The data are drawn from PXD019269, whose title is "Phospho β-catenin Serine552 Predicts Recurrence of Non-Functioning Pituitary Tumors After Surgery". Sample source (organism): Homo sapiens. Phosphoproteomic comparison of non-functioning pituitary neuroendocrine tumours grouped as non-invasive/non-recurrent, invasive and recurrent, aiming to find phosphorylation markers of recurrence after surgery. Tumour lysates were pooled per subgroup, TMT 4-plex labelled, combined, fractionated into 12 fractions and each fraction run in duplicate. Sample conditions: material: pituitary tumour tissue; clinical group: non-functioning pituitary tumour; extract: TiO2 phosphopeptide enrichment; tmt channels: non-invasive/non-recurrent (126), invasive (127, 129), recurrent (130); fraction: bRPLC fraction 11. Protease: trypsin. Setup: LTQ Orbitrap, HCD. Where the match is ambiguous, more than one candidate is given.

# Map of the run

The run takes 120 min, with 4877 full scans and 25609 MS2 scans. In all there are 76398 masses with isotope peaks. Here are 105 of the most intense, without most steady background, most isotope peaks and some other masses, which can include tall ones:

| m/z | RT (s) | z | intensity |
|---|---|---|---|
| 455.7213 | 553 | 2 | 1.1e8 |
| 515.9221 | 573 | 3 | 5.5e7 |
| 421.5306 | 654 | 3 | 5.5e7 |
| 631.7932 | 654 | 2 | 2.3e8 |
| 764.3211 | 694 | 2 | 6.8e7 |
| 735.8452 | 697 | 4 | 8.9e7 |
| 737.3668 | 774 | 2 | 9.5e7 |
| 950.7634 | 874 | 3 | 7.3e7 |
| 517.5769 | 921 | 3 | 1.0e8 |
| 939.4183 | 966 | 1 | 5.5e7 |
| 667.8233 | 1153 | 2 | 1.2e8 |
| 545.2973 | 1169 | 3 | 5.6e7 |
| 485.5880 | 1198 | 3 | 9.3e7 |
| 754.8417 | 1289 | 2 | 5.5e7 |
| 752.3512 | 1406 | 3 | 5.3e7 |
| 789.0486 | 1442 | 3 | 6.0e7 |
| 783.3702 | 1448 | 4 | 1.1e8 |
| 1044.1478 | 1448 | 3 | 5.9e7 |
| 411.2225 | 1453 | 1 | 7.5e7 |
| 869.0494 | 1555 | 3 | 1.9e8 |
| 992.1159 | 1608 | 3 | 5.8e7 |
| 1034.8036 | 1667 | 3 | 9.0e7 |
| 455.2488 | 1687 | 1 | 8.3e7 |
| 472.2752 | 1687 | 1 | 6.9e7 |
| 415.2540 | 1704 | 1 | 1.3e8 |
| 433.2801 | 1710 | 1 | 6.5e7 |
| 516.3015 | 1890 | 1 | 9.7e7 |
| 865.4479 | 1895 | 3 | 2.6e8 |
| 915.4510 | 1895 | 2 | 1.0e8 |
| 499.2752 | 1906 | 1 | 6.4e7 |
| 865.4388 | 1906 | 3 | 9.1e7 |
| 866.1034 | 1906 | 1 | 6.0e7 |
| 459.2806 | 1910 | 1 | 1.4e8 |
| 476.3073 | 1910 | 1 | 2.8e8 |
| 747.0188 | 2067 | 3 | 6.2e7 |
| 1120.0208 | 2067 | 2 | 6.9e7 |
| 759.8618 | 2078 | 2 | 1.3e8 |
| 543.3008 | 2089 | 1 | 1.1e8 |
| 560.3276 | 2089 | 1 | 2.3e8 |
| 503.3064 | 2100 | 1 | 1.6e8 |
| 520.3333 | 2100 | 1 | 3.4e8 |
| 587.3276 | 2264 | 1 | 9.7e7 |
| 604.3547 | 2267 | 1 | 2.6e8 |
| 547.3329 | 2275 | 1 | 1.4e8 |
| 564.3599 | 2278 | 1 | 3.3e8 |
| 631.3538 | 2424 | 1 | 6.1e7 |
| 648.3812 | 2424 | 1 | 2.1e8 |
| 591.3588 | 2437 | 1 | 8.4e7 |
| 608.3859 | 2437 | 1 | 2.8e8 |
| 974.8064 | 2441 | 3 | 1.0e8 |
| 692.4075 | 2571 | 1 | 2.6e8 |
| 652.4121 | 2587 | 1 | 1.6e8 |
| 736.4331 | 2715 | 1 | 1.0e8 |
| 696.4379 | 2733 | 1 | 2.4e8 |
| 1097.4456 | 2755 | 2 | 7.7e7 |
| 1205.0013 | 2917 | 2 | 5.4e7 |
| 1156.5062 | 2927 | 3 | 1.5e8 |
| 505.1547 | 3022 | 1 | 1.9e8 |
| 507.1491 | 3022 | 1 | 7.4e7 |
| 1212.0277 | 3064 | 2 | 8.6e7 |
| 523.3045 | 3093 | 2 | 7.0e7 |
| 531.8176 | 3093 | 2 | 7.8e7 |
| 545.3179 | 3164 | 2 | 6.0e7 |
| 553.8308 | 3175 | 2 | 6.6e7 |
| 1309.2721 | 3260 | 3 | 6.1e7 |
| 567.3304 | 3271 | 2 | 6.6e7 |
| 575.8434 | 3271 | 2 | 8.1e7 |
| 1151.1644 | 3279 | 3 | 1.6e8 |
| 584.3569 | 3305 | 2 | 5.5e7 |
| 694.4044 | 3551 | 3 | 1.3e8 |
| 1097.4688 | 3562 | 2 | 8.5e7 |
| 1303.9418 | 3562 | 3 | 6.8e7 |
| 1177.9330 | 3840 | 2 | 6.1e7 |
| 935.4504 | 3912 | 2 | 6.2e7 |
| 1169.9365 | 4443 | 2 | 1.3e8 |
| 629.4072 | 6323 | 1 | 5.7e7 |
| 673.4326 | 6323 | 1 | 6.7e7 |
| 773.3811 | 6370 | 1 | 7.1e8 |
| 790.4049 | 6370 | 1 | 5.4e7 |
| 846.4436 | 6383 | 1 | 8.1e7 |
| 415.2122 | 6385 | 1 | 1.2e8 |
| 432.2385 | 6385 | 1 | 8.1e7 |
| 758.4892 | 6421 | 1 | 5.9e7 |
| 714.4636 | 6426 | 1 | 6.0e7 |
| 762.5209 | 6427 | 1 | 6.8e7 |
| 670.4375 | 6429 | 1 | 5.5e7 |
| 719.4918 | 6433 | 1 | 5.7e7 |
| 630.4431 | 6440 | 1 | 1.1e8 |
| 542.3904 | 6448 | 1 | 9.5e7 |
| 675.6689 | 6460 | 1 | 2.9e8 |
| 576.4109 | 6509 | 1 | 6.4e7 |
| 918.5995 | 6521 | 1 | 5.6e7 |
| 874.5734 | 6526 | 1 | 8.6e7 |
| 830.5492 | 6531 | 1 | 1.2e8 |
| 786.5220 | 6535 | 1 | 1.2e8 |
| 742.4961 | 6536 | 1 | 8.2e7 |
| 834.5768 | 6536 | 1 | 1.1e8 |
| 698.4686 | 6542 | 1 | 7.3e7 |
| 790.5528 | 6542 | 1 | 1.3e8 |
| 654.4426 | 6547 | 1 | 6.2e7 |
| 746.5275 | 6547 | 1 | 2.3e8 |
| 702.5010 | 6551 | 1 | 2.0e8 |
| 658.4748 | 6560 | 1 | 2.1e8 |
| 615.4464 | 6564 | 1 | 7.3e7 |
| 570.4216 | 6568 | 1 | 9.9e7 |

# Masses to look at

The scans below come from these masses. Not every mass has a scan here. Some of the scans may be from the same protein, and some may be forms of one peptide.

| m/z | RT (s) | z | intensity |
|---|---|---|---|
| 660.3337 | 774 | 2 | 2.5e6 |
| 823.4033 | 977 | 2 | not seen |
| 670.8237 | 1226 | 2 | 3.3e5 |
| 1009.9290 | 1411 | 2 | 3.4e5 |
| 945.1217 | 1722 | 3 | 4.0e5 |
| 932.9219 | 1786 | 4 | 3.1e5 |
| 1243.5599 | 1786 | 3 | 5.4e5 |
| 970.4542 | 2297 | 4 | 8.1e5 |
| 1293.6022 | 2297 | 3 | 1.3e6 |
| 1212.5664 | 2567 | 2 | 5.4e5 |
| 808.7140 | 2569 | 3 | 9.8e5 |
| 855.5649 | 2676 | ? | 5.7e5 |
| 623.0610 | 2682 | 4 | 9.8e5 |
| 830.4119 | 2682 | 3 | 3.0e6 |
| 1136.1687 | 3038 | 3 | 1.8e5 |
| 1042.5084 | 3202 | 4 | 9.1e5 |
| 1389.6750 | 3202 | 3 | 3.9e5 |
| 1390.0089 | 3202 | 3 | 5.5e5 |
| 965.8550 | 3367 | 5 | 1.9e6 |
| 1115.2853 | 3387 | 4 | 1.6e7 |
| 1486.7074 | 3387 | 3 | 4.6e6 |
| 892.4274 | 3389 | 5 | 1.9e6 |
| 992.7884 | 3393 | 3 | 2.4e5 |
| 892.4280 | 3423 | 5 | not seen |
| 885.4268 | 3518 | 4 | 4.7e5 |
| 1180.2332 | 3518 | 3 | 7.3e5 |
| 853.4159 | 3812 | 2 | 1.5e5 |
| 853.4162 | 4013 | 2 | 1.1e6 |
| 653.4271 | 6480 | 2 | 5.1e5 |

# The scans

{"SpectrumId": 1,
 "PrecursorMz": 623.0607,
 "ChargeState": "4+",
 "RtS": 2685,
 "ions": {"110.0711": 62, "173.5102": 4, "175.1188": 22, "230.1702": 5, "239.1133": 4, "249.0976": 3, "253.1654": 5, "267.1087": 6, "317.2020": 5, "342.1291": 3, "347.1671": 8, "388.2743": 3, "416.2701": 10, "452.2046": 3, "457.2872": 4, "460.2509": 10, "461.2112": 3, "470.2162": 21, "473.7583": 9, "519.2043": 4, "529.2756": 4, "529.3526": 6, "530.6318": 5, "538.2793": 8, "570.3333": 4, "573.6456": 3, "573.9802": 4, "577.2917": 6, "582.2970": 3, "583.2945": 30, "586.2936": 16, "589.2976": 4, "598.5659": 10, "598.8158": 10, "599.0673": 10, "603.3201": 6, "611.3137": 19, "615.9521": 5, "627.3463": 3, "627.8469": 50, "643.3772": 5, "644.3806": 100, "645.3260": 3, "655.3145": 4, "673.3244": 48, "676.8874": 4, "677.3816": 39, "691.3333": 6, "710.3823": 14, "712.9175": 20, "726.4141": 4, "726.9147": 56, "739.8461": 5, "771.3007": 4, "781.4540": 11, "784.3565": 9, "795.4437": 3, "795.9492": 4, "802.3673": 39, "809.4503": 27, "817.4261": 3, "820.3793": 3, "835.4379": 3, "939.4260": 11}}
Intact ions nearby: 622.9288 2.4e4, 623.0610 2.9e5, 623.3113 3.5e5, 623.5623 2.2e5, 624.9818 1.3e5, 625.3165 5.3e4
Fragment annotation: 175.1188 y1; 347.1671 y3; 460.2509 y4; 771.3007 y7; 519.2043 y9++; 615.9521 y16+++; 317.2020 b1; 416.2701 b2; 529.3526 b3; 644.3806 b4; 457.2872 b6++; 570.3333 b8++; 627.8469 b9++; 677.3816 b10++; 726.9147 b11++; 795.4437 b12++; 530.6318 b12+++; 573.6456 b13+++; 529.2756 y5-H3PO4; 586.2936 y6-H3PO4; 673.3244 y7-H3PO4; 802.3673 y8-H3PO4; 939.4260 y9-H3PO4; 470.2162 y9-H3PO4++; 739.8461 y14-H3PO4++; 388.2743 a2; 598.5659 p-H3PO4++++; 239.1133 int HE-CO; 249.0976 int HE-H2O; 267.1087 int HE; 342.1291 int PED; 110.0711 imm. H; 230.1702 intact tag; 573.9802 b13+++ isotope; 598.8158 p-H3PO4++++ isotope; 599.0673 p-H3PO4++++ 2nd isotope; 795.9492 b12++ isotope
Proposed sequence: [+229.1629]-SVIDLRPEDVVHESGS[+79.9663]LGDR (prob. 98%)
Source protein: Synaptotagmin-like protein 4 (SYTL4, Q96C24)

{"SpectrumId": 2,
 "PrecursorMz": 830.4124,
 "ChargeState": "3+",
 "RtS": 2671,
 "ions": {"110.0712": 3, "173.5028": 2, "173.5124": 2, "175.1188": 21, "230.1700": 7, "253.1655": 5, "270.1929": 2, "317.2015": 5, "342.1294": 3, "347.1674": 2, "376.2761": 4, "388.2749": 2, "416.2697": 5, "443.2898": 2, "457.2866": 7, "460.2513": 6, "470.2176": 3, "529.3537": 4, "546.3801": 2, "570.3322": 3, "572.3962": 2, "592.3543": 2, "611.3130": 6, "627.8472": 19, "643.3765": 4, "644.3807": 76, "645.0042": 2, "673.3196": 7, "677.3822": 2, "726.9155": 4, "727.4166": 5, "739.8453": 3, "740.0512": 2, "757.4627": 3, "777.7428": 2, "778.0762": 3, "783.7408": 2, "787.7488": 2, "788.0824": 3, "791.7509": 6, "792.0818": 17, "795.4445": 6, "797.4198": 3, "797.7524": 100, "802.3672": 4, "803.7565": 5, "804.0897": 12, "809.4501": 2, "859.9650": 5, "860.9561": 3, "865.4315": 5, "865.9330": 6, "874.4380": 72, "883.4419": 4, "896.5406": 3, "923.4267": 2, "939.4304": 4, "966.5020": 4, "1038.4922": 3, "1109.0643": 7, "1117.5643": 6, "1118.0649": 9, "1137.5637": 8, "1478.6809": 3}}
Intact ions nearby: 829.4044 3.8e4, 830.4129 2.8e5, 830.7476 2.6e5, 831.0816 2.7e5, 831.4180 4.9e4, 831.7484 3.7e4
Fragment annotation: 175.1188 y1; 347.1674 y3; 460.2513 y4; 923.4267 y16++; 317.2015 b1; 416.2697 b2; 529.3537 b3; 644.3807 b4; 757.4627 b5; 457.2866 b6++; 570.3322 b8++; 627.8472 b9++; 677.3822 b10++; 726.9155 b11++; 795.4445 b12++; 859.9650 b13++; 673.3196 y7-H3PO4; 802.3672 y8-H3PO4; 939.4304 y9-H3PO4; 470.2176 y9-H3PO4++; 1038.4922 y10-H3PO4; 1137.5637 y11-H3PO4; 1478.6809 y14-H3PO4; 739.8453 y14-H3PO4++; 874.4380 y16-H3PO4++; 896.5406 b6-NH3; 966.5020 b16-H3PO4++; 1109.0643 b19-H3PO4++; 388.2749 a2; 797.7524 p-H3PO4+++; 270.1929 int LR; 342.1294 int PED; 110.0712 imm. H; 230.1700 intact tag; 727.4166 b11++ isotope
Proposed sequence: [+229.1629]-SVIDLRPEDVVHESGS[+79.9663]LGDR (prob. 50%) or [+229.1629]-SVIDLRPEDVVHES[+79.9663]GSLGDR (prob. 50%)
Too few site-determining ions to place the modification firmly.
Source protein: Synaptotagmin-like protein 4 (SYTL4, Q96C24)

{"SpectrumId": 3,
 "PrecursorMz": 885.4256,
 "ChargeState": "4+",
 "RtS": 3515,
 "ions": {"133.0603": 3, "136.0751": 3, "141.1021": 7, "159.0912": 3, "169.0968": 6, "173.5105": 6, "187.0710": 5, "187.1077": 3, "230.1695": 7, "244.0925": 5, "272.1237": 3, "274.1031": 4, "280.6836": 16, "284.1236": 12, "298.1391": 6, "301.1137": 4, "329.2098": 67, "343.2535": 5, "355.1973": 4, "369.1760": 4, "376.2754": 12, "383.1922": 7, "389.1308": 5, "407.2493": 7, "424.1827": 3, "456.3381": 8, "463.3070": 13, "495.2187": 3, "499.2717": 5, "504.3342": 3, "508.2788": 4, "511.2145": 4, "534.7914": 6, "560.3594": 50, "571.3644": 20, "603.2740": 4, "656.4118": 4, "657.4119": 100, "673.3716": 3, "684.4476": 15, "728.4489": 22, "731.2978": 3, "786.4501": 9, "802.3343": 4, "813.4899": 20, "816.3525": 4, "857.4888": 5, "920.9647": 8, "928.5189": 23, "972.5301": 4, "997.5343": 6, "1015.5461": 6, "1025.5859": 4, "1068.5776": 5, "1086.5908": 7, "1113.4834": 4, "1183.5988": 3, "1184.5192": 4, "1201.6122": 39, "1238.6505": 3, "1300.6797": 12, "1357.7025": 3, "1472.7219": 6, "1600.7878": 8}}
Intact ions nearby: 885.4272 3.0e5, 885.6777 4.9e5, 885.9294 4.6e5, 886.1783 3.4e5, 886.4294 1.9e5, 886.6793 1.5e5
Fragment annotation: 376.2754 y1; 463.3070 y2; 560.3594 y3; 280.6836 y3++; 657.4119 y4; 329.2098 y4++; 728.4489 y5; 857.4888 y6; 1025.5859 y8; 343.2535 b1; 456.3381 b2; 571.3644 b3; 684.4476 b4; 813.4899 b5; 928.5189 b6; 1015.5461 b7; 1086.5908 b8; 1201.6122 b9; 1300.6797 b10; 1357.7025 b11; 1472.7219 b12; 1600.7878 b13; 1238.6505 y11-H3PO4; 920.9647 y17-H3PO4++; 997.5343 b7-H2O; 1068.5776 b8-H2O; 1183.5988 b9-H2O; 141.1021 int PA-CO; 169.0968 int PA; 187.0710 int AD; 244.0925 int DQ; 272.1237 int DVG; 274.1031 int DSA; 284.1236 int PGE; 298.1391 int PAE; 301.1137 int GDQ; 369.1760 int PAEA; 383.1922 int PGEV; 389.1308 int DSAD; 603.2740 int PGEVGY; 136.0751 imm. Y; 230.1695 intact tag
Proposed sequence: [+229.1629]-LIDLEDSADVGDQPGEVGYSGS[+79.9663]PAEAPPSK[+229.1629] (prob. 75%) or [+229.1629]-LIDLEDSADVGDQPGEVGYS[+79.9663]GSPAEAPPSK[+229.1629] (prob. 20%)
Too few site-determining ions to place the modification firmly.
Source protein: RalBP1-associated Eps domain-containing protein 1 (REPS1, Q96D71)

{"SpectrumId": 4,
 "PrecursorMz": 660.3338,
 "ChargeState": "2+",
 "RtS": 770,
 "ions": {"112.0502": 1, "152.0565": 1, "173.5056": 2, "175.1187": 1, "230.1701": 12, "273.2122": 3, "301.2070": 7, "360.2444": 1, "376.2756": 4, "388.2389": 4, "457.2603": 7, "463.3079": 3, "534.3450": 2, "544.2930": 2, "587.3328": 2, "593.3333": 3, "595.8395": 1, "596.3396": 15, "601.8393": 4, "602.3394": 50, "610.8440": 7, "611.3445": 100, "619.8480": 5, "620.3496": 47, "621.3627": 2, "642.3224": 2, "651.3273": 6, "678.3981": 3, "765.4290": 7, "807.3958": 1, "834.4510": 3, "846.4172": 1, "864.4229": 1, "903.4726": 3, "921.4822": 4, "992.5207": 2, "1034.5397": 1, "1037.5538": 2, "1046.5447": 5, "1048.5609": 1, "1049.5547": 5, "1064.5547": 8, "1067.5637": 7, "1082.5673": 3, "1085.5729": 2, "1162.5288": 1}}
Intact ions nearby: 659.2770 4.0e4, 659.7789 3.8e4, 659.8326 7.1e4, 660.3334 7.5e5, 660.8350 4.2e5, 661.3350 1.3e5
Fragment annotation: 376.2756 y1; 463.3079 y2; 534.3450 y3; 678.3981 y5; 765.4290 y6; 301.2070 b1; 388.2389 b2; 834.4510 y7-H3PO4; 921.4822 y8-H3PO4; 457.2603 b3-H3PO4; 544.2930 b4-H3PO4; 846.4172 b8-H3PO4; 273.2122 a1; 360.2444 a2; 611.3445 p-H3PO4++; 651.3273 p-H2O++; 230.1701 intact tag
Proposed sequence: [+229.1629]-ASS[+79.9663]SGSASK[+229.1629] (prob. 95%)
Source protein: Microtubule-associated protein RP/EB family member 2 (MAPRE2, Q15555)

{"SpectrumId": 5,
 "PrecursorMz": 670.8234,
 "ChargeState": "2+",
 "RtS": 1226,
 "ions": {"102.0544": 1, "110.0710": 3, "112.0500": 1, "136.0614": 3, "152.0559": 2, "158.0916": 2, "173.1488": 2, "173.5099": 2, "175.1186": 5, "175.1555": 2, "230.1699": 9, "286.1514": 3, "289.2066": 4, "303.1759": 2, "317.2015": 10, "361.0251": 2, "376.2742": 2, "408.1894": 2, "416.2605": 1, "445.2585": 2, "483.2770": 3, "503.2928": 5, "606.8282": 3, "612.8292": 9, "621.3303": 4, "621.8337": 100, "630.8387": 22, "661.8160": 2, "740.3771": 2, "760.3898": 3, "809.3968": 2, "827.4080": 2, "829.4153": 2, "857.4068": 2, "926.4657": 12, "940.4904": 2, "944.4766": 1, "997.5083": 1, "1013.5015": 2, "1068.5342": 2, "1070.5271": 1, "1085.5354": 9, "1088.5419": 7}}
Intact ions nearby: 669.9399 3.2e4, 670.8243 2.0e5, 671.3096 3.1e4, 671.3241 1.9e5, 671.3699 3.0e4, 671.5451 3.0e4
Fragment annotation: 175.1186 y1; 303.1759 y3; 416.2605 y4; 503.2928 y5; 760.3898 y7; 317.2015 b1; 158.0916 y1-NH3; 286.1514 y3-NH3; 829.4153 y8-H3PO4; 926.4657 y9-H3PO4; 483.2770 b3-H3PO4; 740.3771 b5-H3PO4; 827.4080 b6-H3PO4; 940.4904 b7-H3PO4; 997.5083 b8-H3PO4; 289.2066 a1; 621.8337 p-H3PO4++; 661.8160 p-H2O++; 102.0544 imm. E; 230.1699 intact tag
Proposed sequence: [+229.1629]-SPS[+79.9663]QESIGAR (prob. 90%) or [+229.1629]-S[+79.9663]PSQESIGAR (prob. 5%)
Too few site-determining ions to place the modification firmly.
Source protein: Caskin-2 (CASKIN2, Q8WXE0)

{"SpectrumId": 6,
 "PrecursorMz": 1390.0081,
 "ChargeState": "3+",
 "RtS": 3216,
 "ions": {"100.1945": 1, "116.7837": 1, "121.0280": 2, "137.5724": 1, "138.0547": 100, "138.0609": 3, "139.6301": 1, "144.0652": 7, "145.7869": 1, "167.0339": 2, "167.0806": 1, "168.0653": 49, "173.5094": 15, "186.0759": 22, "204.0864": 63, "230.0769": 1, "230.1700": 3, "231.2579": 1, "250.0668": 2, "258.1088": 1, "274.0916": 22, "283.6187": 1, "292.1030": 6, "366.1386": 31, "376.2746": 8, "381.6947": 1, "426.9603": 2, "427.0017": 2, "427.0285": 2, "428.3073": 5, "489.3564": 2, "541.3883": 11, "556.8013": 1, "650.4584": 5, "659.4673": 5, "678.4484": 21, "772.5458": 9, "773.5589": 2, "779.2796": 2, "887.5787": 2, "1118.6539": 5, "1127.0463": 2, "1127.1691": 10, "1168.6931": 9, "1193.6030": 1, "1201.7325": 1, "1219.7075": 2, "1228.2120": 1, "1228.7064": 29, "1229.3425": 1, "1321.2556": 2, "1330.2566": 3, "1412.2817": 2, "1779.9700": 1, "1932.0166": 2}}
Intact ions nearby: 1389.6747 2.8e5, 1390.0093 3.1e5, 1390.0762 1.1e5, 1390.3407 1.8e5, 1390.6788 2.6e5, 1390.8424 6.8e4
Fragment annotation: 376.2746 y1; 489.3564 y2; 659.4673 y4; 772.5458 y5; 887.5787 y6; 1201.7325 y9; 428.3073 b2; 541.3883 b3; 678.4484 b4; 138.0547 HexNAc fragment; 144.0652 HexNAc fragment; 168.0653 HexNAc-2H2O; 186.0759 HexNAc-H2O; 204.0864 HexNAc; 274.0916 NeuAc-H2O; 292.1030 NeuAc; 366.1386 HexHexNAc; 1127.1691 Y0++; 1228.7064 Y1++; 1330.2566 Y2++; 230.1700 intact tag
Proposed sequence: [+229.1629]-VVLHPN[+1913.6770]YSQVDIGLIK[+229.1629] as its M+1 isotope (prob. 90%)
Source protein: Haptoglobin (HP, P00738)

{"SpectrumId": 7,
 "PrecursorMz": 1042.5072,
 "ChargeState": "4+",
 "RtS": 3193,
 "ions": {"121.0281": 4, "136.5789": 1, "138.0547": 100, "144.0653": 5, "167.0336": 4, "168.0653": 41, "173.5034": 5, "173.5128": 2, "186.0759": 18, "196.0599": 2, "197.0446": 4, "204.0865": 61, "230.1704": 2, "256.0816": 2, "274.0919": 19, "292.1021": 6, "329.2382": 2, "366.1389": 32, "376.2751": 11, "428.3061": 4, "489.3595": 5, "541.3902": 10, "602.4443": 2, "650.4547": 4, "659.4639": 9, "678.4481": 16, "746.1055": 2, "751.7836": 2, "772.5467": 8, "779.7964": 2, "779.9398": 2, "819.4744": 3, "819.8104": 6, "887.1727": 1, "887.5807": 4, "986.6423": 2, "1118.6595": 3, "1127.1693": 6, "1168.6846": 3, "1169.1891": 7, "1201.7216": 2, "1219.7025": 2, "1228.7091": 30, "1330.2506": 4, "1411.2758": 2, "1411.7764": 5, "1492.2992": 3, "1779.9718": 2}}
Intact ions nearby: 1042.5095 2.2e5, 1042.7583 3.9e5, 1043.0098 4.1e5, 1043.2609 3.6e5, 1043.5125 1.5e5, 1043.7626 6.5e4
Fragment annotation: 376.2751 y1; 489.3595 y2; 602.4443 y3; 659.4639 y4; 772.5467 y5; 887.5807 y6; 986.6423 y7; 329.2382 b1; 428.3061 b2; 541.3902 b3; 678.4481 b4; 779.9398 y12-NH3++; 650.4547 a4; 138.0547 HexNAc fragment; 144.0653 HexNAc fragment; 168.0653 HexNAc-2H2O; 186.0759 HexNAc-H2O; 204.0865 HexNAc; 274.0919 NeuAc-H2O; 292.1021 NeuAc; 366.1389 HexHexNAc; 751.7836 Y0+++; 819.4744 Y1+++; 887.1727 Y2+++; 1127.1693 Y0++; 1228.7091 Y1++; 1330.2506 Y2++; 1411.2758 Y3++; 1492.2992 Y4++; 230.1704 intact tag; 819.8104 Y1+++ isotope; 1411.7764 Y3++ isotope
Proposed sequence: [+229.1629]-VVLHPN[+1913.6770]YSQVDIGLIK[+229.1629] (prob. 90%)
Source protein: Haptoglobin (HP, P00738)

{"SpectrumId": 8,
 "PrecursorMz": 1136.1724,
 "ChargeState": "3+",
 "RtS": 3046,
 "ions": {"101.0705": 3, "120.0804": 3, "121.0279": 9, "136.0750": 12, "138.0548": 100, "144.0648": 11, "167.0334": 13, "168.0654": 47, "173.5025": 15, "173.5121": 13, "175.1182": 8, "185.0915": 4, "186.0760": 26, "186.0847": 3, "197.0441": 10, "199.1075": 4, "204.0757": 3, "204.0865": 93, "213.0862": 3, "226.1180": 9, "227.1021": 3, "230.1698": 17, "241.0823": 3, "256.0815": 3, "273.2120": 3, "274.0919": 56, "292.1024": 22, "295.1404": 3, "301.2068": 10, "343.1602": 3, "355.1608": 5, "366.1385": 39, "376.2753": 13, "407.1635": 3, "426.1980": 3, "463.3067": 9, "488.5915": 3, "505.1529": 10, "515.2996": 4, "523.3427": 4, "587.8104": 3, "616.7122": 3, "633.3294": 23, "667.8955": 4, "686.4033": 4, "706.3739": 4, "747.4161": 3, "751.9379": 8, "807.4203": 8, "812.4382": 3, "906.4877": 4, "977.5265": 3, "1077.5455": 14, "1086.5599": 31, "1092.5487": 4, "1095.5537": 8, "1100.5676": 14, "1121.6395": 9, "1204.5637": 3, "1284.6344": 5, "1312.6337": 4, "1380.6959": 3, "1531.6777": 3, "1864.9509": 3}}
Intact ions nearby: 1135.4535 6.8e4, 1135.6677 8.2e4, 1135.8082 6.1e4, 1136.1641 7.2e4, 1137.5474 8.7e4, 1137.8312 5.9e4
Fragment annotation: 175.1182 y1; 633.3294 y6; 1100.5676 y10; 706.3739 b5; 807.4203 b6; 906.4877 b7; 977.5265 b8; 1092.5487 b9; 1312.6337 b11; 1284.6344 a11; 101.0705 imm. Q; 120.0804 imm. F; 136.0750 imm. Y; 230.1698 intact tag
Proposed sequence: [+229.1629]-FASGNTVADGYSSSDSFTS[+79.9663]DPEQIGSNVTR as its M+1 isotope (prob. 50%) or [+229.1629]-FASGNTVADGYSSSDS[+79.9663]FTSDPEQIGSNVTR as its M+1 isotope (prob. 10%) or [+229.1629]-FASGNTVADGYSSS[+79.9663]DSFTSDPEQIGSNVTR as its M+1 isotope (prob. 5%) or [+229.1629]-FASGNTVADGYSS[+79.9663]SDSFTSDPEQIGSNVTR as its M+1 isotope (prob. 5%) or anything else (prob. 30%)
Too few site-determining ions to place the modification firmly.
Source protein: RalBP1-associated Eps domain-containing protein 1 (REPS1, Q96D71), if the peptide is right

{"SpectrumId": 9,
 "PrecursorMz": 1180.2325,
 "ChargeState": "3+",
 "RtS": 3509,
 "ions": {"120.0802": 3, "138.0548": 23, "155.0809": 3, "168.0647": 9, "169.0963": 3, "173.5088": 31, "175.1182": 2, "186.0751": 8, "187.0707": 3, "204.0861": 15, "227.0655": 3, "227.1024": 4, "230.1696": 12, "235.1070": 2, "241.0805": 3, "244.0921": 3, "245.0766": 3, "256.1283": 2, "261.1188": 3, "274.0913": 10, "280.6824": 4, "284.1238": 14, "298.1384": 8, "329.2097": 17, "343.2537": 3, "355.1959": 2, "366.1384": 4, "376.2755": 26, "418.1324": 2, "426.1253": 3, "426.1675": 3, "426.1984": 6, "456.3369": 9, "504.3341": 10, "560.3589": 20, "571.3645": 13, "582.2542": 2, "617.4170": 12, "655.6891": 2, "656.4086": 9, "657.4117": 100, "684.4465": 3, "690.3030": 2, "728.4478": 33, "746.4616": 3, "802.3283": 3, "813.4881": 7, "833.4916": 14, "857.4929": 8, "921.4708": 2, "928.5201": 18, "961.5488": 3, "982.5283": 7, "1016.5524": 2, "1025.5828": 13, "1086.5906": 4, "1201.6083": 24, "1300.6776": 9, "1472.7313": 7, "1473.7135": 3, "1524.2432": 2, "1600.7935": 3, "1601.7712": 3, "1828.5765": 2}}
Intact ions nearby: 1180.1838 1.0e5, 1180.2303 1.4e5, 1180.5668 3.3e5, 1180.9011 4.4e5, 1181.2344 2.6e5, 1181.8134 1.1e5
Fragment annotation: 376.2755 y1; 560.3589 y3; 280.6824 y3++; 657.4117 y4; 329.2097 y4++; 728.4478 y5; 857.4929 y6; 1025.5828 y8; 343.2537 b1; 456.3369 b2; 571.3645 b3; 684.4465 b4; 813.4881 b5; 928.5201 b6; 1086.5906 b8; 1201.6083 b9; 1300.6776 b10; 1472.7313 b12; 1600.7935 b13; 155.0809 int PG; 169.0963 int PA; 187.0707 int AD; 227.0655 int ED-H2O; 244.0921 int DQ; 245.0766 int ED; 284.1238 int PGE; 298.1384 int PAE; 230.1696 intact tag
Proposed sequence: [+229.1629]-LIDLEDSADVGDQPGEVGYSGS[+79.9663]PAEAPPSK[+229.1629] (prob. 75%) or [+229.1629]-LIDLEDSADVGDQPGEVGYS[+79.9663]GSPAEAPPSK[+229.1629] (prob. 20%)
Too few site-determining ions to place the modification firmly.
Source protein: RalBP1-associated Eps domain-containing protein 1 (REPS1, Q96D71)

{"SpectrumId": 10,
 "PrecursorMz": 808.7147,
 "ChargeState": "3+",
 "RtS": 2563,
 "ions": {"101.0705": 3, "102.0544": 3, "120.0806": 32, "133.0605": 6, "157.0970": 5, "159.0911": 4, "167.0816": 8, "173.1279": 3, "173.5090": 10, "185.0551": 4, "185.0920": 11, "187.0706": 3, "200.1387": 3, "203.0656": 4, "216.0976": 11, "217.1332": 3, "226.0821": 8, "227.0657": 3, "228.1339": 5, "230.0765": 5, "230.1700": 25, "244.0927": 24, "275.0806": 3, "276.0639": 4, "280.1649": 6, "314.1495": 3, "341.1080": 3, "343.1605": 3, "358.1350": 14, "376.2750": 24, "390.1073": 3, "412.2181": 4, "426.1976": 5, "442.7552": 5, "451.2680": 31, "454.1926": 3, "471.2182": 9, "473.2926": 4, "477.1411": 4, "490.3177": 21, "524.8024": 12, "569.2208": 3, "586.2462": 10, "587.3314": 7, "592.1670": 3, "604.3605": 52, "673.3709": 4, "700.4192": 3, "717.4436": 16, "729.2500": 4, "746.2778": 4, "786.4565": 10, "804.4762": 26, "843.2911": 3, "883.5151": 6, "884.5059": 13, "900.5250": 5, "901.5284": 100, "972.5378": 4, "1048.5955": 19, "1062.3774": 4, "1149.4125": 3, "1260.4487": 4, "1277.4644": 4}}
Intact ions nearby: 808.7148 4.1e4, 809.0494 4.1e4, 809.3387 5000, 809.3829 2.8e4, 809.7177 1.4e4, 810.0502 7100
Fragment annotation: 376.2750 y1; 490.3177 y2; 604.3605 y3; 717.4436 y4; 804.4762 y5; 901.5284 y6; 451.2680 y6++; 1048.5955 y7; 524.8024 y7++; 244.0927 b2; 358.1350 b3; 471.2182 b4; 586.2462 b5; 746.2778 b6; 1062.3774 b9; 1149.4125 b10; 1277.4644 b11; 473.2926 y2-NH3; 587.3314 y3-NH3; 700.4192 y4-NH3; 883.5151 y6-H2O; 884.5059 y6-NH3; 442.7552 y6-NH3++; 673.3709 y10-NH3++; 226.0821 b2-H2O; 227.0657 b2-NH3; 341.1080 b3-NH3; 454.1926 b4-NH3; 569.2208 b5-NH3; 729.2500 b6-NH3; 843.2911 b7-NH3; 1260.4487 b11-NH3; 216.0976 a2; 157.0970 int PS-CO; 167.0816 int PS-H2O; 185.0551 int SD-H2O; 185.0920 int PS; 200.1387 int NL-CO; 203.0656 int SD; 228.1339 int NL; 275.0806 int C[+57.0215]N; 276.0639 int DC[+57.0215]; 343.1605 int NLD; 390.1073 int DC[+57.0215]N; 412.2181 int PSLN; 477.1411 int DC[+57.0215]NS; 101.0705 imm. Q; 102.0544 imm. E; 120.0806 imm. F; 230.1700 intact tag
Proposed sequence: NENLDC[+57.0215]NSDSQVFPSLNNK[+229.1629] (prob. 99%)
Source protein: Transmembrane protein 87B (TMEM87B, Q96K49)

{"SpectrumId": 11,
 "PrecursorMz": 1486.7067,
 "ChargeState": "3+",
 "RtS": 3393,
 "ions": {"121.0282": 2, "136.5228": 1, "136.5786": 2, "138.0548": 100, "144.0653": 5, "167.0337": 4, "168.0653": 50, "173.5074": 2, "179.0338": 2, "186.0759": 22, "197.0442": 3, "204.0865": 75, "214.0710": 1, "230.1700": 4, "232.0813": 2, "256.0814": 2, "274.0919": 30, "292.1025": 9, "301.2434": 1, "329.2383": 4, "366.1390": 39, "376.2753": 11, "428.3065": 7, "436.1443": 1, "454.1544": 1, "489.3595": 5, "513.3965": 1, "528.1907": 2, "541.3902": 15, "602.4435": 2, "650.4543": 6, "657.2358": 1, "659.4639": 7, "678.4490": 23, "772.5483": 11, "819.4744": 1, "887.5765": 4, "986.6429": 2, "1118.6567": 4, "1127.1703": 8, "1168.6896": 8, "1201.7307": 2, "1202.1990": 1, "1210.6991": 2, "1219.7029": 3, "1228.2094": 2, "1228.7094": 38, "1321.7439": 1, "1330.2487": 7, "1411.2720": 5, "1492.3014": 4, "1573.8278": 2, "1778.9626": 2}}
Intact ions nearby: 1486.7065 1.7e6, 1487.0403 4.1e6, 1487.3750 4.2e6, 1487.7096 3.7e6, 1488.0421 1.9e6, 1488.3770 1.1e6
Fragment annotation: 376.2753 y1; 489.3595 y2; 602.4435 y3; 659.4639 y4; 772.5483 y5; 887.5765 y6; 986.6429 y7; 1201.7307 y9; 329.2383 b1; 428.3065 b2; 541.3902 b3; 678.4490 b4; 301.2434 a1; 513.3965 a3; 650.4543 a4; 138.0548 HexNAc fragment; 144.0653 HexNAc fragment; 168.0653 HexNAc-2H2O; 186.0759 HexNAc-H2O; 204.0865 HexNAc; 274.0919 NeuAc-H2O; 292.1025 NeuAc; 366.1390 HexHexNAc; 528.1907 Hex2HexNAc; 657.2358 HexHexNAcNeuAc; 819.4744 Y1+++; 1127.1703 Y0++; 1228.7094 Y1++; 1330.2487 Y2++; 1411.2720 Y3++; 1492.3014 Y4++; 230.1700 intact tag
Proposed sequence: [+229.1629]-VVLHPN[+2204.7724]YSQVDIGLIK[+229.1629] (prob. 90%)
Source protein: Haptoglobin (HP, P00738)

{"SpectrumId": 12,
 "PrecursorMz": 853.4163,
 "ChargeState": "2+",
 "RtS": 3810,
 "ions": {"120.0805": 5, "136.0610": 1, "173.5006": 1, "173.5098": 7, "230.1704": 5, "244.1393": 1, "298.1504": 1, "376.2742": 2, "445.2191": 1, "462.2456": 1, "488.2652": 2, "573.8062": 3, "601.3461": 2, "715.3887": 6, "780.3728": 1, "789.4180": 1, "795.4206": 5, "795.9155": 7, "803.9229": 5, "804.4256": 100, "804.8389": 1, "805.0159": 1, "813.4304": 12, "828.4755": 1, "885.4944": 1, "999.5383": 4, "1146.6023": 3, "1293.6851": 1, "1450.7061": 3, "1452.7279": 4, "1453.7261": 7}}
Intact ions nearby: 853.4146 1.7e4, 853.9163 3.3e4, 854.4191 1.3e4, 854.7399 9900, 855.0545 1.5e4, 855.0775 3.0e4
Fragment annotation: 488.2652 b4; 601.3461 b5; 715.3887 b6; 828.4755 b7; 885.4944 b8; 999.5383 b9; 1146.6023 b10; 1293.6851 b11; 244.1393 y2-H3PO4; 462.2456 y4-H3PO4; 780.3728 y7-H3PO4; 804.4256 p-H3PO4++; 120.0805 imm. F; 230.1704 intact tag
Proposed sequence: [+229.1629]-GSGGLNLGNFFAS[+79.9663]R (prob. 99%)
Source protein: Peptidyl-glycine alpha-amidating monooxygenase (PAM, P19021)

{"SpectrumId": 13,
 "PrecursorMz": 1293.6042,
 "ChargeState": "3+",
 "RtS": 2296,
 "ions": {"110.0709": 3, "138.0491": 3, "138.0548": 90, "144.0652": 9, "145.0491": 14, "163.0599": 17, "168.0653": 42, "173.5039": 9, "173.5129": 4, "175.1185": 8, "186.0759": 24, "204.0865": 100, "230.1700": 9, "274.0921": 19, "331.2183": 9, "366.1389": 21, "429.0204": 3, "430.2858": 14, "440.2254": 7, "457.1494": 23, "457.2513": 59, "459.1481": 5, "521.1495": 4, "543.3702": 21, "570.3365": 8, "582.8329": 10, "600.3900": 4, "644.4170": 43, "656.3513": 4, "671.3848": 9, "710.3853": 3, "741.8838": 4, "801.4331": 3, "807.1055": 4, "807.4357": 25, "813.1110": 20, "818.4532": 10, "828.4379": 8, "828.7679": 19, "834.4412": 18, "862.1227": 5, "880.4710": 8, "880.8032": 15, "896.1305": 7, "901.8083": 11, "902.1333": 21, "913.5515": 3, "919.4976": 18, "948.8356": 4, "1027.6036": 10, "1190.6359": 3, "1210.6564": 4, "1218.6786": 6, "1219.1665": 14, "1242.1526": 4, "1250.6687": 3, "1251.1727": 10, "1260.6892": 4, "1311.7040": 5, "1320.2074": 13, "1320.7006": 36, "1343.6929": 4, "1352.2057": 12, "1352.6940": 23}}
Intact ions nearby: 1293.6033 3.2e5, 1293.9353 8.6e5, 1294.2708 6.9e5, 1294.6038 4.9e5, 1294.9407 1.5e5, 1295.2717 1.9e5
Fragment annotation: 175.1185 y1; 457.2513 y4; 570.3365 y5; 671.3848 y6; 818.4532 y7; 919.4976 y8; 331.2183 b1; 430.2858 b2; 543.3702 b3; 644.4170 b4; 913.5515 b7; 1027.6036 b8; 582.8329 b9++; 1311.7040 b10; 656.3513 b10++; 741.8838 b12++; 440.2254 y4-NH3; 801.4331 y7-NH3; 138.0548 HexNAc fragment; 144.0652 HexNAc fragment; 168.0653 HexNAc-2H2O; 186.0759 HexNAc-H2O; 204.0865 HexNAc; 366.1389 HexHexNAc; 901.8083 Y1+++; 1250.6687 Y0++; 1352.2057 Y1++; 110.0709 imm. H; 230.1700 intact tag; 1251.1727 Y0++ isotope
Proposed sequence: [+229.1629]-TVLTPATNHM[+15.9949]GNVTFTIPANR, glycosylated (about 1378 Da of glycan, composition uncertain) (prob. 90%)
Source protein: Complement C3 (C3, P01024)

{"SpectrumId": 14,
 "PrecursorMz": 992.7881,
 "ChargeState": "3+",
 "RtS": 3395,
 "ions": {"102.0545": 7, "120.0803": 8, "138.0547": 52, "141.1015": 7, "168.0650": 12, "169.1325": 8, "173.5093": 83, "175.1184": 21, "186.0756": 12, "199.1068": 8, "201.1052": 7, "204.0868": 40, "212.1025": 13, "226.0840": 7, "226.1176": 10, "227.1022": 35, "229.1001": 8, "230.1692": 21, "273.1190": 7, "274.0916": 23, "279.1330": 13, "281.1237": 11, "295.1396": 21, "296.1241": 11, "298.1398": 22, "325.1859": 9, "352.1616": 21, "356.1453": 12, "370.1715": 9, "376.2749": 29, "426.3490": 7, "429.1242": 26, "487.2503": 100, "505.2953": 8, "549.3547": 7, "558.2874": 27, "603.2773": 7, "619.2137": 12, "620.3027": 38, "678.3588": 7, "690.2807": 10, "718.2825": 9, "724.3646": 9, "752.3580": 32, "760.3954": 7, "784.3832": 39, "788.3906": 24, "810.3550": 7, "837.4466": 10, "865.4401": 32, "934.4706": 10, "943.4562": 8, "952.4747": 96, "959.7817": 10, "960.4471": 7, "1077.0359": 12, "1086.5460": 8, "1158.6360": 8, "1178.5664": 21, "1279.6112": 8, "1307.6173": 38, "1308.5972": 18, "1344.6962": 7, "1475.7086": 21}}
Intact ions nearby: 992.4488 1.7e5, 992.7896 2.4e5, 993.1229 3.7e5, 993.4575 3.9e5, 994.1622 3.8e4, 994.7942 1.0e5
Fragment annotation: 487.2503 y6; 558.2874 y7; 784.3832 y9; 505.2953 b2; 752.3580 b4; 865.4401 b5; 952.4747 b6; 1178.5664 b8; 1307.6173 b9; 1475.7086 b11; 934.4706 b6-H2O; 724.3646 a4; 837.4466 a5; 1279.6112 a9; 212.1025 int PGG; 226.1176 int APG; 273.1190 int GGSA; 298.1398 int EPA; 325.1859 int PQV; 356.1453 int PEE; 370.1715 int PGGSA; 619.2137 int PES[+79.9663]PQ; 718.2825 int PES[+79.9663]PQV; 102.0545 imm. E; 120.0803 imm. F; 230.1692 intact tag
Proposed sequence: [+229.1629]-FQSC[+57.0215]LSPEEPAPES[+79.9663]PQVPEAPGGSAV (prob. 90%)
Source protein: Isoform 2 of TSC22 domain family protein 3 (TSC22D3, Q99576-3) (or a close relative)

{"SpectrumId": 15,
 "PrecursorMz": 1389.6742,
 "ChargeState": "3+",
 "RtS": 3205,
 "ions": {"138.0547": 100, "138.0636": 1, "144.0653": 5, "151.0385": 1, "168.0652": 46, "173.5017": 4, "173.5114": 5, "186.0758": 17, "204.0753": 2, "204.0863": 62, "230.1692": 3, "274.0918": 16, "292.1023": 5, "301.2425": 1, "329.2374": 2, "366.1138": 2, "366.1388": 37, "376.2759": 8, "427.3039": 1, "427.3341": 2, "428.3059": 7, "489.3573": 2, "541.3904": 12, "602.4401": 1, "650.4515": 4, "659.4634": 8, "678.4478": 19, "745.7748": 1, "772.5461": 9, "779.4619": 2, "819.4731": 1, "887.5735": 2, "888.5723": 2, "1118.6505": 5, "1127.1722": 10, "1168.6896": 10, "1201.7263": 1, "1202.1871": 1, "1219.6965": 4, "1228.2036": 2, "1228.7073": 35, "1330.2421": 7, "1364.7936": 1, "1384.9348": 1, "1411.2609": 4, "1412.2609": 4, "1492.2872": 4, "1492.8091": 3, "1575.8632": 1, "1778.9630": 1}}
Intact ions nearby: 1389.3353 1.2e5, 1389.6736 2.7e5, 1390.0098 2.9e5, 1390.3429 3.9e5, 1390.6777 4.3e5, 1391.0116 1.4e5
Fragment annotation: 376.2759 y1; 489.3573 y2; 602.4401 y3; 659.4634 y4; 772.5461 y5; 887.5735 y6; 1201.7263 y9; 1364.7936 y10; 329.2374 b1; 428.3059 b2; 541.3904 b3; 678.4478 b4; 301.2425 a1; 650.4515 a4; 138.0547 HexNAc fragment; 144.0653 HexNAc fragment; 168.0652 HexNAc-2H2O; 186.0758 HexNAc-H2O; 204.0863 HexNAc; 274.0918 NeuAc-H2O; 292.1023 NeuAc; 366.1388 HexHexNAc; 819.4731 Y1+++; 1127.1722 Y0++; 1228.7073 Y1++; 1330.2421 Y2++; 1411.2609 Y3++; 1492.2872 Y4++; 230.1692 intact tag; 888.5723 y6 isotope
Proposed sequence: [+229.1629]-VVLHPN[+1913.6770]YSQVDIGLIK[+229.1629] (prob. 90%)
Source protein: Haptoglobin (HP, P00738)

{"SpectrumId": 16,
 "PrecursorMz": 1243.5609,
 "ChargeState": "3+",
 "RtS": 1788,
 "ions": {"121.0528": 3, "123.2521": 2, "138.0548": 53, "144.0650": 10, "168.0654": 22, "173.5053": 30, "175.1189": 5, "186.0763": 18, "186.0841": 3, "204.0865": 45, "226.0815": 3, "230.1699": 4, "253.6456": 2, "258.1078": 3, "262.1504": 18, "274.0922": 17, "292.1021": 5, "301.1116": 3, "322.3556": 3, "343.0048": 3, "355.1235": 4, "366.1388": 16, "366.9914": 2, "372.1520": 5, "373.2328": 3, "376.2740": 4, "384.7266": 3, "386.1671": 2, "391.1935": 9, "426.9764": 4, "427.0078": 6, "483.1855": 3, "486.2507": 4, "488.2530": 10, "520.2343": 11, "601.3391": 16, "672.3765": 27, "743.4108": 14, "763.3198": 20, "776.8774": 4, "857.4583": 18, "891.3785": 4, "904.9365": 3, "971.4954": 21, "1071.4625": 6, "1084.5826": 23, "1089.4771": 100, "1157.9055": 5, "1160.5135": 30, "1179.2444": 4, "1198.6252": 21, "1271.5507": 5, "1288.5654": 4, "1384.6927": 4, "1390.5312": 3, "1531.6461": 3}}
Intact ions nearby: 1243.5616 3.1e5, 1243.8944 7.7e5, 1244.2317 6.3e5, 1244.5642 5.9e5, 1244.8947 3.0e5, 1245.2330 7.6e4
Fragment annotation: 175.1189 y1; 262.1504 y2; 391.1935 y3; 520.2343 y4; 763.3198 y6; 891.3785 y7; 1089.4771 y9; 1160.5135 y10; 1288.5654 y11; 1531.6461 y14; 488.2530 b2; 601.3391 b3; 672.3765 b4; 743.4108 b5; 857.4583 b6; 971.4954 b7; 1084.5826 b8; 1198.6252 b9; 1384.6927 b11; 1071.4625 y9-H2O; 1271.5507 y11-NH3; 258.1078 int QE; 301.1116 int NGE; 372.1520 int QEN; 386.1671 int QQE; 230.1699 intact tag
Proposed sequence: [+229.1629]-EELAANNLNGENAQQENEGGEQAPTQNEEESR (prob. 99%)
Source protein: Protein BEX4 (BEX4, Q9NWD9)

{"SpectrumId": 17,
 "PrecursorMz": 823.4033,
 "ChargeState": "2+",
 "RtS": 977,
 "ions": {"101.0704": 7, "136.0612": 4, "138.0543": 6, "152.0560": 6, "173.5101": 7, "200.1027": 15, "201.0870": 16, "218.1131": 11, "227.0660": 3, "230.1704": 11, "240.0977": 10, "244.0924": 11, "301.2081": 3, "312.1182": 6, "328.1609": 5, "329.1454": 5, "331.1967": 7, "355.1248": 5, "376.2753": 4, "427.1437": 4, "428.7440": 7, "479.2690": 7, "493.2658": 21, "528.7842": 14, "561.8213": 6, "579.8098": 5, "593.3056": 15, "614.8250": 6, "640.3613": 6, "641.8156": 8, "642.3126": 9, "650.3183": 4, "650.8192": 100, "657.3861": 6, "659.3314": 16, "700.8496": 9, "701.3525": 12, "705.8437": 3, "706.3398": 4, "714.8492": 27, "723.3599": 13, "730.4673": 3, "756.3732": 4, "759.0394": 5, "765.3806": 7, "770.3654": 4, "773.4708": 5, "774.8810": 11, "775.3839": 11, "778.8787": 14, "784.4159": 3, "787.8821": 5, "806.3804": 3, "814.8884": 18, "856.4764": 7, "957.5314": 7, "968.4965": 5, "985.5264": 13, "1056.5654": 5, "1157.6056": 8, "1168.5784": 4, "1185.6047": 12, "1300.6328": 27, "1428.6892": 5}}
Fragment annotation: 218.1131 y2; 301.2081 b1; 657.3861 b4; 856.4764 b6; 428.7440 b6++; 985.5264 b7; 493.2658 b7++; 1056.5654 b8; 528.7842 b8++; 1185.6047 b9; 593.3056 b9++; 1300.6328 b10; 650.8192 b10++; 1428.6892 b11; 714.8492 b11++; 778.8787 b12++; 200.1027 y2-H2O; 201.0870 y2-NH3; 328.1609 y3-H2O; 329.1454 y3-NH3; 640.3613 b4-NH3; 968.4965 b7-NH3; 1168.5784 b9-NH3; 641.8156 b10-H2O++; 705.8437 b11-H2O++; 706.3398 b11-NH3++; 770.3654 b12-NH3++; 957.5314 a7; 1157.6056 a9; 814.8884 p-NH3++; 244.0924 int DQ; 101.0704 imm. Q; 230.1704 intact tag; 642.3126 b10-H2O++ isotope
Proposed sequence: [+229.1629]-ARAEAQEAEDQQA (prob. 99%)
Source protein: ProSAAS (PCSK1N, Q9UHG2)

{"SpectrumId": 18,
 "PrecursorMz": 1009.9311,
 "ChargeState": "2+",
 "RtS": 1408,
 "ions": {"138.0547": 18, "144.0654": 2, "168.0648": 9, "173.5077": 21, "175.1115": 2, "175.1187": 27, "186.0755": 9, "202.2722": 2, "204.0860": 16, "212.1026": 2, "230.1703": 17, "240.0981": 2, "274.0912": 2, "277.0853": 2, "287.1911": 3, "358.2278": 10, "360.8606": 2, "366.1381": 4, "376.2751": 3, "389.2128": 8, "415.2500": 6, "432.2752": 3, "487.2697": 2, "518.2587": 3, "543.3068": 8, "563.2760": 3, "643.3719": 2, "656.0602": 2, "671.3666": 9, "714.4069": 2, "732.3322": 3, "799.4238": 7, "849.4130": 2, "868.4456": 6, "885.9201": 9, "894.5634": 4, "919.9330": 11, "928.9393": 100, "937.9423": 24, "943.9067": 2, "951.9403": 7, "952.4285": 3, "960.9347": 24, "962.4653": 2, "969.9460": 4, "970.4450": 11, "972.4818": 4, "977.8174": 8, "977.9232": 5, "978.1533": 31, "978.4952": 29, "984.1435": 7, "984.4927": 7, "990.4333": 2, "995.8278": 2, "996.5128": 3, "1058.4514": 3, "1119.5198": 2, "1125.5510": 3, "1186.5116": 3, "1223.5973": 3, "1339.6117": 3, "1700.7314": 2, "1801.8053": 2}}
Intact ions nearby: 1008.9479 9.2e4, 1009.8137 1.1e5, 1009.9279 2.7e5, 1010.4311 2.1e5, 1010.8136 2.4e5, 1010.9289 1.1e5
Fragment annotation: 175.1187 y1; 389.2128 y3; 518.2587 y4; 287.1911 b1; 358.2278 b2; 415.2500 b3; 543.3068 b4; 671.3666 b5; 799.4238 b6; 732.3322 y6-CH4SO; 868.4456 b7-H3PO4; 996.5128 b8-H3PO4; 1125.5510 b9-H3PO4; 643.3719 a5; 960.9347 p-H3PO4++; 977.9232 p-CH4SO++; 230.1703 intact tag
Proposed sequence: [+229.1629]-GAGQQQS[+79.9663]QEM[+15.9949]MEVDR (prob. 50%) or [+229.1629]-GAGQQQS[+79.9663]QEMM[+15.9949]EVDR (prob. 45%)
Too few site-determining ions to place the modification firmly.
Source protein: Protein phosphatase 1 regulatory subunit 7 (PPP1R7, Q15435)

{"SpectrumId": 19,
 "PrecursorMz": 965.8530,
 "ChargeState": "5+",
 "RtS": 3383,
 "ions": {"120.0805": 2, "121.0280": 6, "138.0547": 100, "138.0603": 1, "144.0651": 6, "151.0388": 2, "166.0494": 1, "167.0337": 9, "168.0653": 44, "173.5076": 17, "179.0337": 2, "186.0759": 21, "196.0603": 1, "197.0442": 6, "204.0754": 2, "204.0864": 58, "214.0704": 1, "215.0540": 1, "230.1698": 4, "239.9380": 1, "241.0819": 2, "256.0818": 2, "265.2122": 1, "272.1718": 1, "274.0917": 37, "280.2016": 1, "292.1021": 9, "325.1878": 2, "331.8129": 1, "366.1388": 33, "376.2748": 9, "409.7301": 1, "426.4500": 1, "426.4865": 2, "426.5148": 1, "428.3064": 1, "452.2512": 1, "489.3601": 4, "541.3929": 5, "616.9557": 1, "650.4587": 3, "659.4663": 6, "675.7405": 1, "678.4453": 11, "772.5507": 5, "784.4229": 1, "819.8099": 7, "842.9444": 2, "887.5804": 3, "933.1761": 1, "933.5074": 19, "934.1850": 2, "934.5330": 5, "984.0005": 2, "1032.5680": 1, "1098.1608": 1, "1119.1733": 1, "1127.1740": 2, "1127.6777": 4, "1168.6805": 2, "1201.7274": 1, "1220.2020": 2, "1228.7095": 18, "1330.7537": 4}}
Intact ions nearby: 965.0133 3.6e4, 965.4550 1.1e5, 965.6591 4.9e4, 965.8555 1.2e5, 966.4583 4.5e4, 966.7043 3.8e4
Fragment annotation: 376.2748 y1; 489.3601 y2; 659.4663 y4; 772.5507 y5; 887.5804 y6; 1201.7274 y9; 428.3064 b2; 541.3929 b3; 678.4453 b4; 650.4587 a4; 138.0547 HexNAc fragment; 144.0651 HexNAc fragment; 168.0653 HexNAc-2H2O; 186.0759 HexNAc-H2O; 204.0864 HexNAc; 274.0917 NeuAc-H2O; 292.1021 NeuAc; 366.1388 HexHexNAc; 1127.1740 Y0++; 1228.7095 Y1++; 230.1698 intact tag; 1127.6777 Y0++ isotope
Proposed sequence: [+229.1629]-VVLHPN[+2569.9046]YSQVDIGLIK[+229.1629] as its M+2 isotope (prob. 90%)
Source protein: Haptoglobin (HP, P00738)

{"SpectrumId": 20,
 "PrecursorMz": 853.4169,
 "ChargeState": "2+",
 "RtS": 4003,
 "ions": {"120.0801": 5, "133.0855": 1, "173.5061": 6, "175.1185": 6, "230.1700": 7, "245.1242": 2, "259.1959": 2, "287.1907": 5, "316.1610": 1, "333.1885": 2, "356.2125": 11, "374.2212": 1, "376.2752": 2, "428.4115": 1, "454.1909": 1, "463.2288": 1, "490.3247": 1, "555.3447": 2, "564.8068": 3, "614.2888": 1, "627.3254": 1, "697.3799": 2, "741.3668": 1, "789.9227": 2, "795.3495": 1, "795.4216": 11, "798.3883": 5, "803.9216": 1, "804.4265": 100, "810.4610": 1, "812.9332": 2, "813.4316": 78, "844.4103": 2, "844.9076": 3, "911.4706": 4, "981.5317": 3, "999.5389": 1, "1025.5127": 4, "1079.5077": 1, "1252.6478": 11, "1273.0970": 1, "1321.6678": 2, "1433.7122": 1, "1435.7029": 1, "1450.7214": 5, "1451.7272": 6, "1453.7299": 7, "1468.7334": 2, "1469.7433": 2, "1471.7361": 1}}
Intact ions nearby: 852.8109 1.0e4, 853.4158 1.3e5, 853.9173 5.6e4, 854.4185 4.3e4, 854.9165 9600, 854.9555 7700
Fragment annotation: 175.1185 y1; 333.1885 y3; 627.3254 y5; 741.3668 y6; 798.3883 y7; 911.4706 y8; 1025.5127 y9; 1252.6478 y12; 287.1907 b1; 454.1909 b2; 795.3495 b6; 1079.5077 b9; 245.1242 y2-NH3; 316.1610 y3-NH3; 463.2288 y4-NH3; 1321.6678 y13-H3PO4; 356.2125 b2-H3PO4; 697.3799 b6-H3PO4; 810.4610 b7-H3PO4; 981.5317 b9-H3PO4; 259.1959 a1; 804.4265 p-H3PO4++; 844.4103 p-H2O++; 844.9076 p-NH3++; 120.0801 imm. F; 230.1700 intact tag
Proposed sequence: [+229.1629]-GS[+79.9663]GGLNLGNFFASR (prob. 99%)
Source protein: Peptidyl-glycine alpha-amidating monooxygenase (PAM, P19021)

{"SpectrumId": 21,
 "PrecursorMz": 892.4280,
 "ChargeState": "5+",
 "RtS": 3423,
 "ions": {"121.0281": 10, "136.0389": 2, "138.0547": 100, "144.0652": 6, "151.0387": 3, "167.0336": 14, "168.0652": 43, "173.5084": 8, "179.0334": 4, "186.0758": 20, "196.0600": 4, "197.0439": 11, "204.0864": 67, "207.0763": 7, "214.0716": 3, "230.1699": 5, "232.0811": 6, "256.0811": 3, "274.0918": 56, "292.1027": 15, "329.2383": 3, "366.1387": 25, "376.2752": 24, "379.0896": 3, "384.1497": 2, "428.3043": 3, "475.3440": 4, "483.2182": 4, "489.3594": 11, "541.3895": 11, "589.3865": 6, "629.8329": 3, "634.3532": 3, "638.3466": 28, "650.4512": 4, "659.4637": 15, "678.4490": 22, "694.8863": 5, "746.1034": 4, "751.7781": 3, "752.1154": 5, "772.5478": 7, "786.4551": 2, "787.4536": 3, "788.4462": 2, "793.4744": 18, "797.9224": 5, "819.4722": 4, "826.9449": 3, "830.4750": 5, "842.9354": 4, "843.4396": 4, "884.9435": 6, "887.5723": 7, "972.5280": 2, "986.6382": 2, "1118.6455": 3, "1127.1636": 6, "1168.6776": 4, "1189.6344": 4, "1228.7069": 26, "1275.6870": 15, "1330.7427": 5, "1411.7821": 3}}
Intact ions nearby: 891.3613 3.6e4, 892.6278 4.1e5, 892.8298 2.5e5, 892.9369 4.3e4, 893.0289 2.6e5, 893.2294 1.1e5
Fragment annotation: 376.2752 y1; 489.3594 y2; 659.4637 y4; 772.5478 y5; 887.5723 y6; 986.6382 y7; 788.4462 y12++; 329.2383 b1; 428.3043 b2; 541.3895 b3; 678.4490 b4; 634.3532 b9++; 650.4512 a4; 138.0547 HexNAc fragment; 144.0652 HexNAc fragment; 168.0652 HexNAc-2H2O; 186.0758 HexNAc-H2O; 204.0864 HexNAc; 274.0918 NeuAc-H2O; 292.1027 NeuAc; 366.1387 HexHexNAc; 751.7781 Y0+++; 819.4722 Y1+++; 1127.1636 Y0++; 1228.7069 Y1++; 230.1699 intact tag; 752.1154 Y0+++ isotope
Proposed sequence: [+229.1629]-VVLHPN[+2204.7724]YSQVDIGLIK[+229.1629] (prob. 90%)
Source protein: Haptoglobin (HP, P00738)

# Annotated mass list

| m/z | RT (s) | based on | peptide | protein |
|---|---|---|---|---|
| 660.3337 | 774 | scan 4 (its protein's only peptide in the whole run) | [+229.1629]-ASS[+79.9663]SGSASK[+229.1629] | MAPRE2 (rests on one peptide) |
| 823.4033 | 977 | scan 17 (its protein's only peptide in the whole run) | [+229.1629]-ARAEAQEAEDQQA | PCSK1N (rests on one peptide) |
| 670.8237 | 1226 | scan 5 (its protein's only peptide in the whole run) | [+229.1629]-SPS[+79.9663]QESIGAR (site uncertain) | CASKIN2 (rests on one peptide) |
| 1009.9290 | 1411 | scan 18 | [+229.1629]-GAGQQQS[+79.9663]QEM[+15.9949]MEVDR (site uncertain) | PPP1R7 |
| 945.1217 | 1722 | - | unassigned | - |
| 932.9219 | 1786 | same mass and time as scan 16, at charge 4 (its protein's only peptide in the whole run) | [+229.1629]-EELAANNLNGENAQQENEGGEQAPTQNEEESR | BEX4 (rests on one peptide) |
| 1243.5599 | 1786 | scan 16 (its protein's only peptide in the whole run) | [+229.1629]-EELAANNLNGENAQQENEGGEQAPTQNEEESR | BEX4 (rests on one peptide) |
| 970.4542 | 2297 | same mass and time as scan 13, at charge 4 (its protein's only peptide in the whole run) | [+229.1629]-TVLTPATNHM[+15.9949]GNVTFTIPANR plus an N-glycan near 1378 Da; its composition is open | C3 (rests on one peptide) |
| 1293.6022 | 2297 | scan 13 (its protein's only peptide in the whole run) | [+229.1629]-TVLTPATNHM[+15.9949]GNVTFTIPANR, glycosylated (about 1378 Da of glycan, composition uncertain) | C3 (rests on one peptide) |
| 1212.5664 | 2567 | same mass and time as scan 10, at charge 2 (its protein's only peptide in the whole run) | NENLDC[+57.0215]NSDSQVFPSLNNK[+229.1629] | TMEM87B (rests on one peptide) |
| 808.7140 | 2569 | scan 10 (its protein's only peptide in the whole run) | NENLDC[+57.0215]NSDSQVFPSLNNK[+229.1629] | TMEM87B (rests on one peptide) |
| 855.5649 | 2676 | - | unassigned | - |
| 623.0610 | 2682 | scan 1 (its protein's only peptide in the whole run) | [+229.1629]-SVIDLRPEDVVHESGS[+79.9663]LGDR | SYTL4 (rests on one peptide) |
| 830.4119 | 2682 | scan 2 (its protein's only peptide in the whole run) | [+229.1629]-SVIDLRPEDVVHESGS[+79.9663]LGDR (site uncertain) | SYTL4 (rests on one peptide) |
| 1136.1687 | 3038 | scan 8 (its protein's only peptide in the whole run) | [+229.1629]-FASGNTVADGYSSSDSFTS[+79.9663]DPEQIGSNVTR as its M+1 isotope (uncertain) | REPS1, if the peptide is right (rests on one peptide) |
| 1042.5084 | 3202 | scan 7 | [+229.1629]-VVLHPN[+1913.6770]YSQVDIGLIK[+229.1629] | HP |
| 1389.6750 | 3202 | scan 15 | [+229.1629]-VVLHPN[+1913.6770]YSQVDIGLIK[+229.1629] | HP |
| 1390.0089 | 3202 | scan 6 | [+229.1629]-VVLHPN[+1913.6770]YSQVDIGLIK[+229.1629] as its M+1 isotope | HP |
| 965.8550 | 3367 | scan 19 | [+229.1629]-VVLHPN[+2569.9046]YSQVDIGLIK[+229.1629] as its M+2 isotope | HP |
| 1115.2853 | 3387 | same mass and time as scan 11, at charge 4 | [+229.1629]-VVLHPN[+2204.7724]YSQVDIGLIK[+229.1629] | HP |
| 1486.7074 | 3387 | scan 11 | [+229.1629]-VVLHPN[+2204.7724]YSQVDIGLIK[+229.1629] | HP |
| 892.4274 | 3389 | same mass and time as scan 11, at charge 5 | [+229.1629]-VVLHPN[+2204.7724]YSQVDIGLIK[+229.1629] | HP |
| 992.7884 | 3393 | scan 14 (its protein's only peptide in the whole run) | [+229.1629]-FQSC[+57.0215]LSPEEPAPES[+79.9663]PQVPEAPGGSAV | TSC22D3 (or a close relative) (rests on one peptide) |
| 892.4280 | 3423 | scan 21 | [+229.1629]-VVLHPN[+2204.7724]YSQVDIGLIK[+229.1629] | HP |
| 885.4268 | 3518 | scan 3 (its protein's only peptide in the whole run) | [+229.1629]-LIDLEDSADVGDQPGEVGYSGS[+79.9663]PAEAPPSK[+229.1629] (site uncertain) | REPS1 (rests on one peptide) |
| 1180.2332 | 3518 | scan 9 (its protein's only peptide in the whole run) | [+229.1629]-LIDLEDSADVGDQPGEVGYSGS[+79.9663]PAEAPPSK[+229.1629] (site uncertain) | REPS1 (rests on one peptide) |
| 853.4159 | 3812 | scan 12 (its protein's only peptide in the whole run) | [+229.1629]-GSGGLNLGNFFAS[+79.9663]R | PAM (rests on one peptide) |
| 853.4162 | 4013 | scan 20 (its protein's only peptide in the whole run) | [+229.1629]-GS[+79.9663]GGLNLGNFFASR | PAM (rests on one peptide) |
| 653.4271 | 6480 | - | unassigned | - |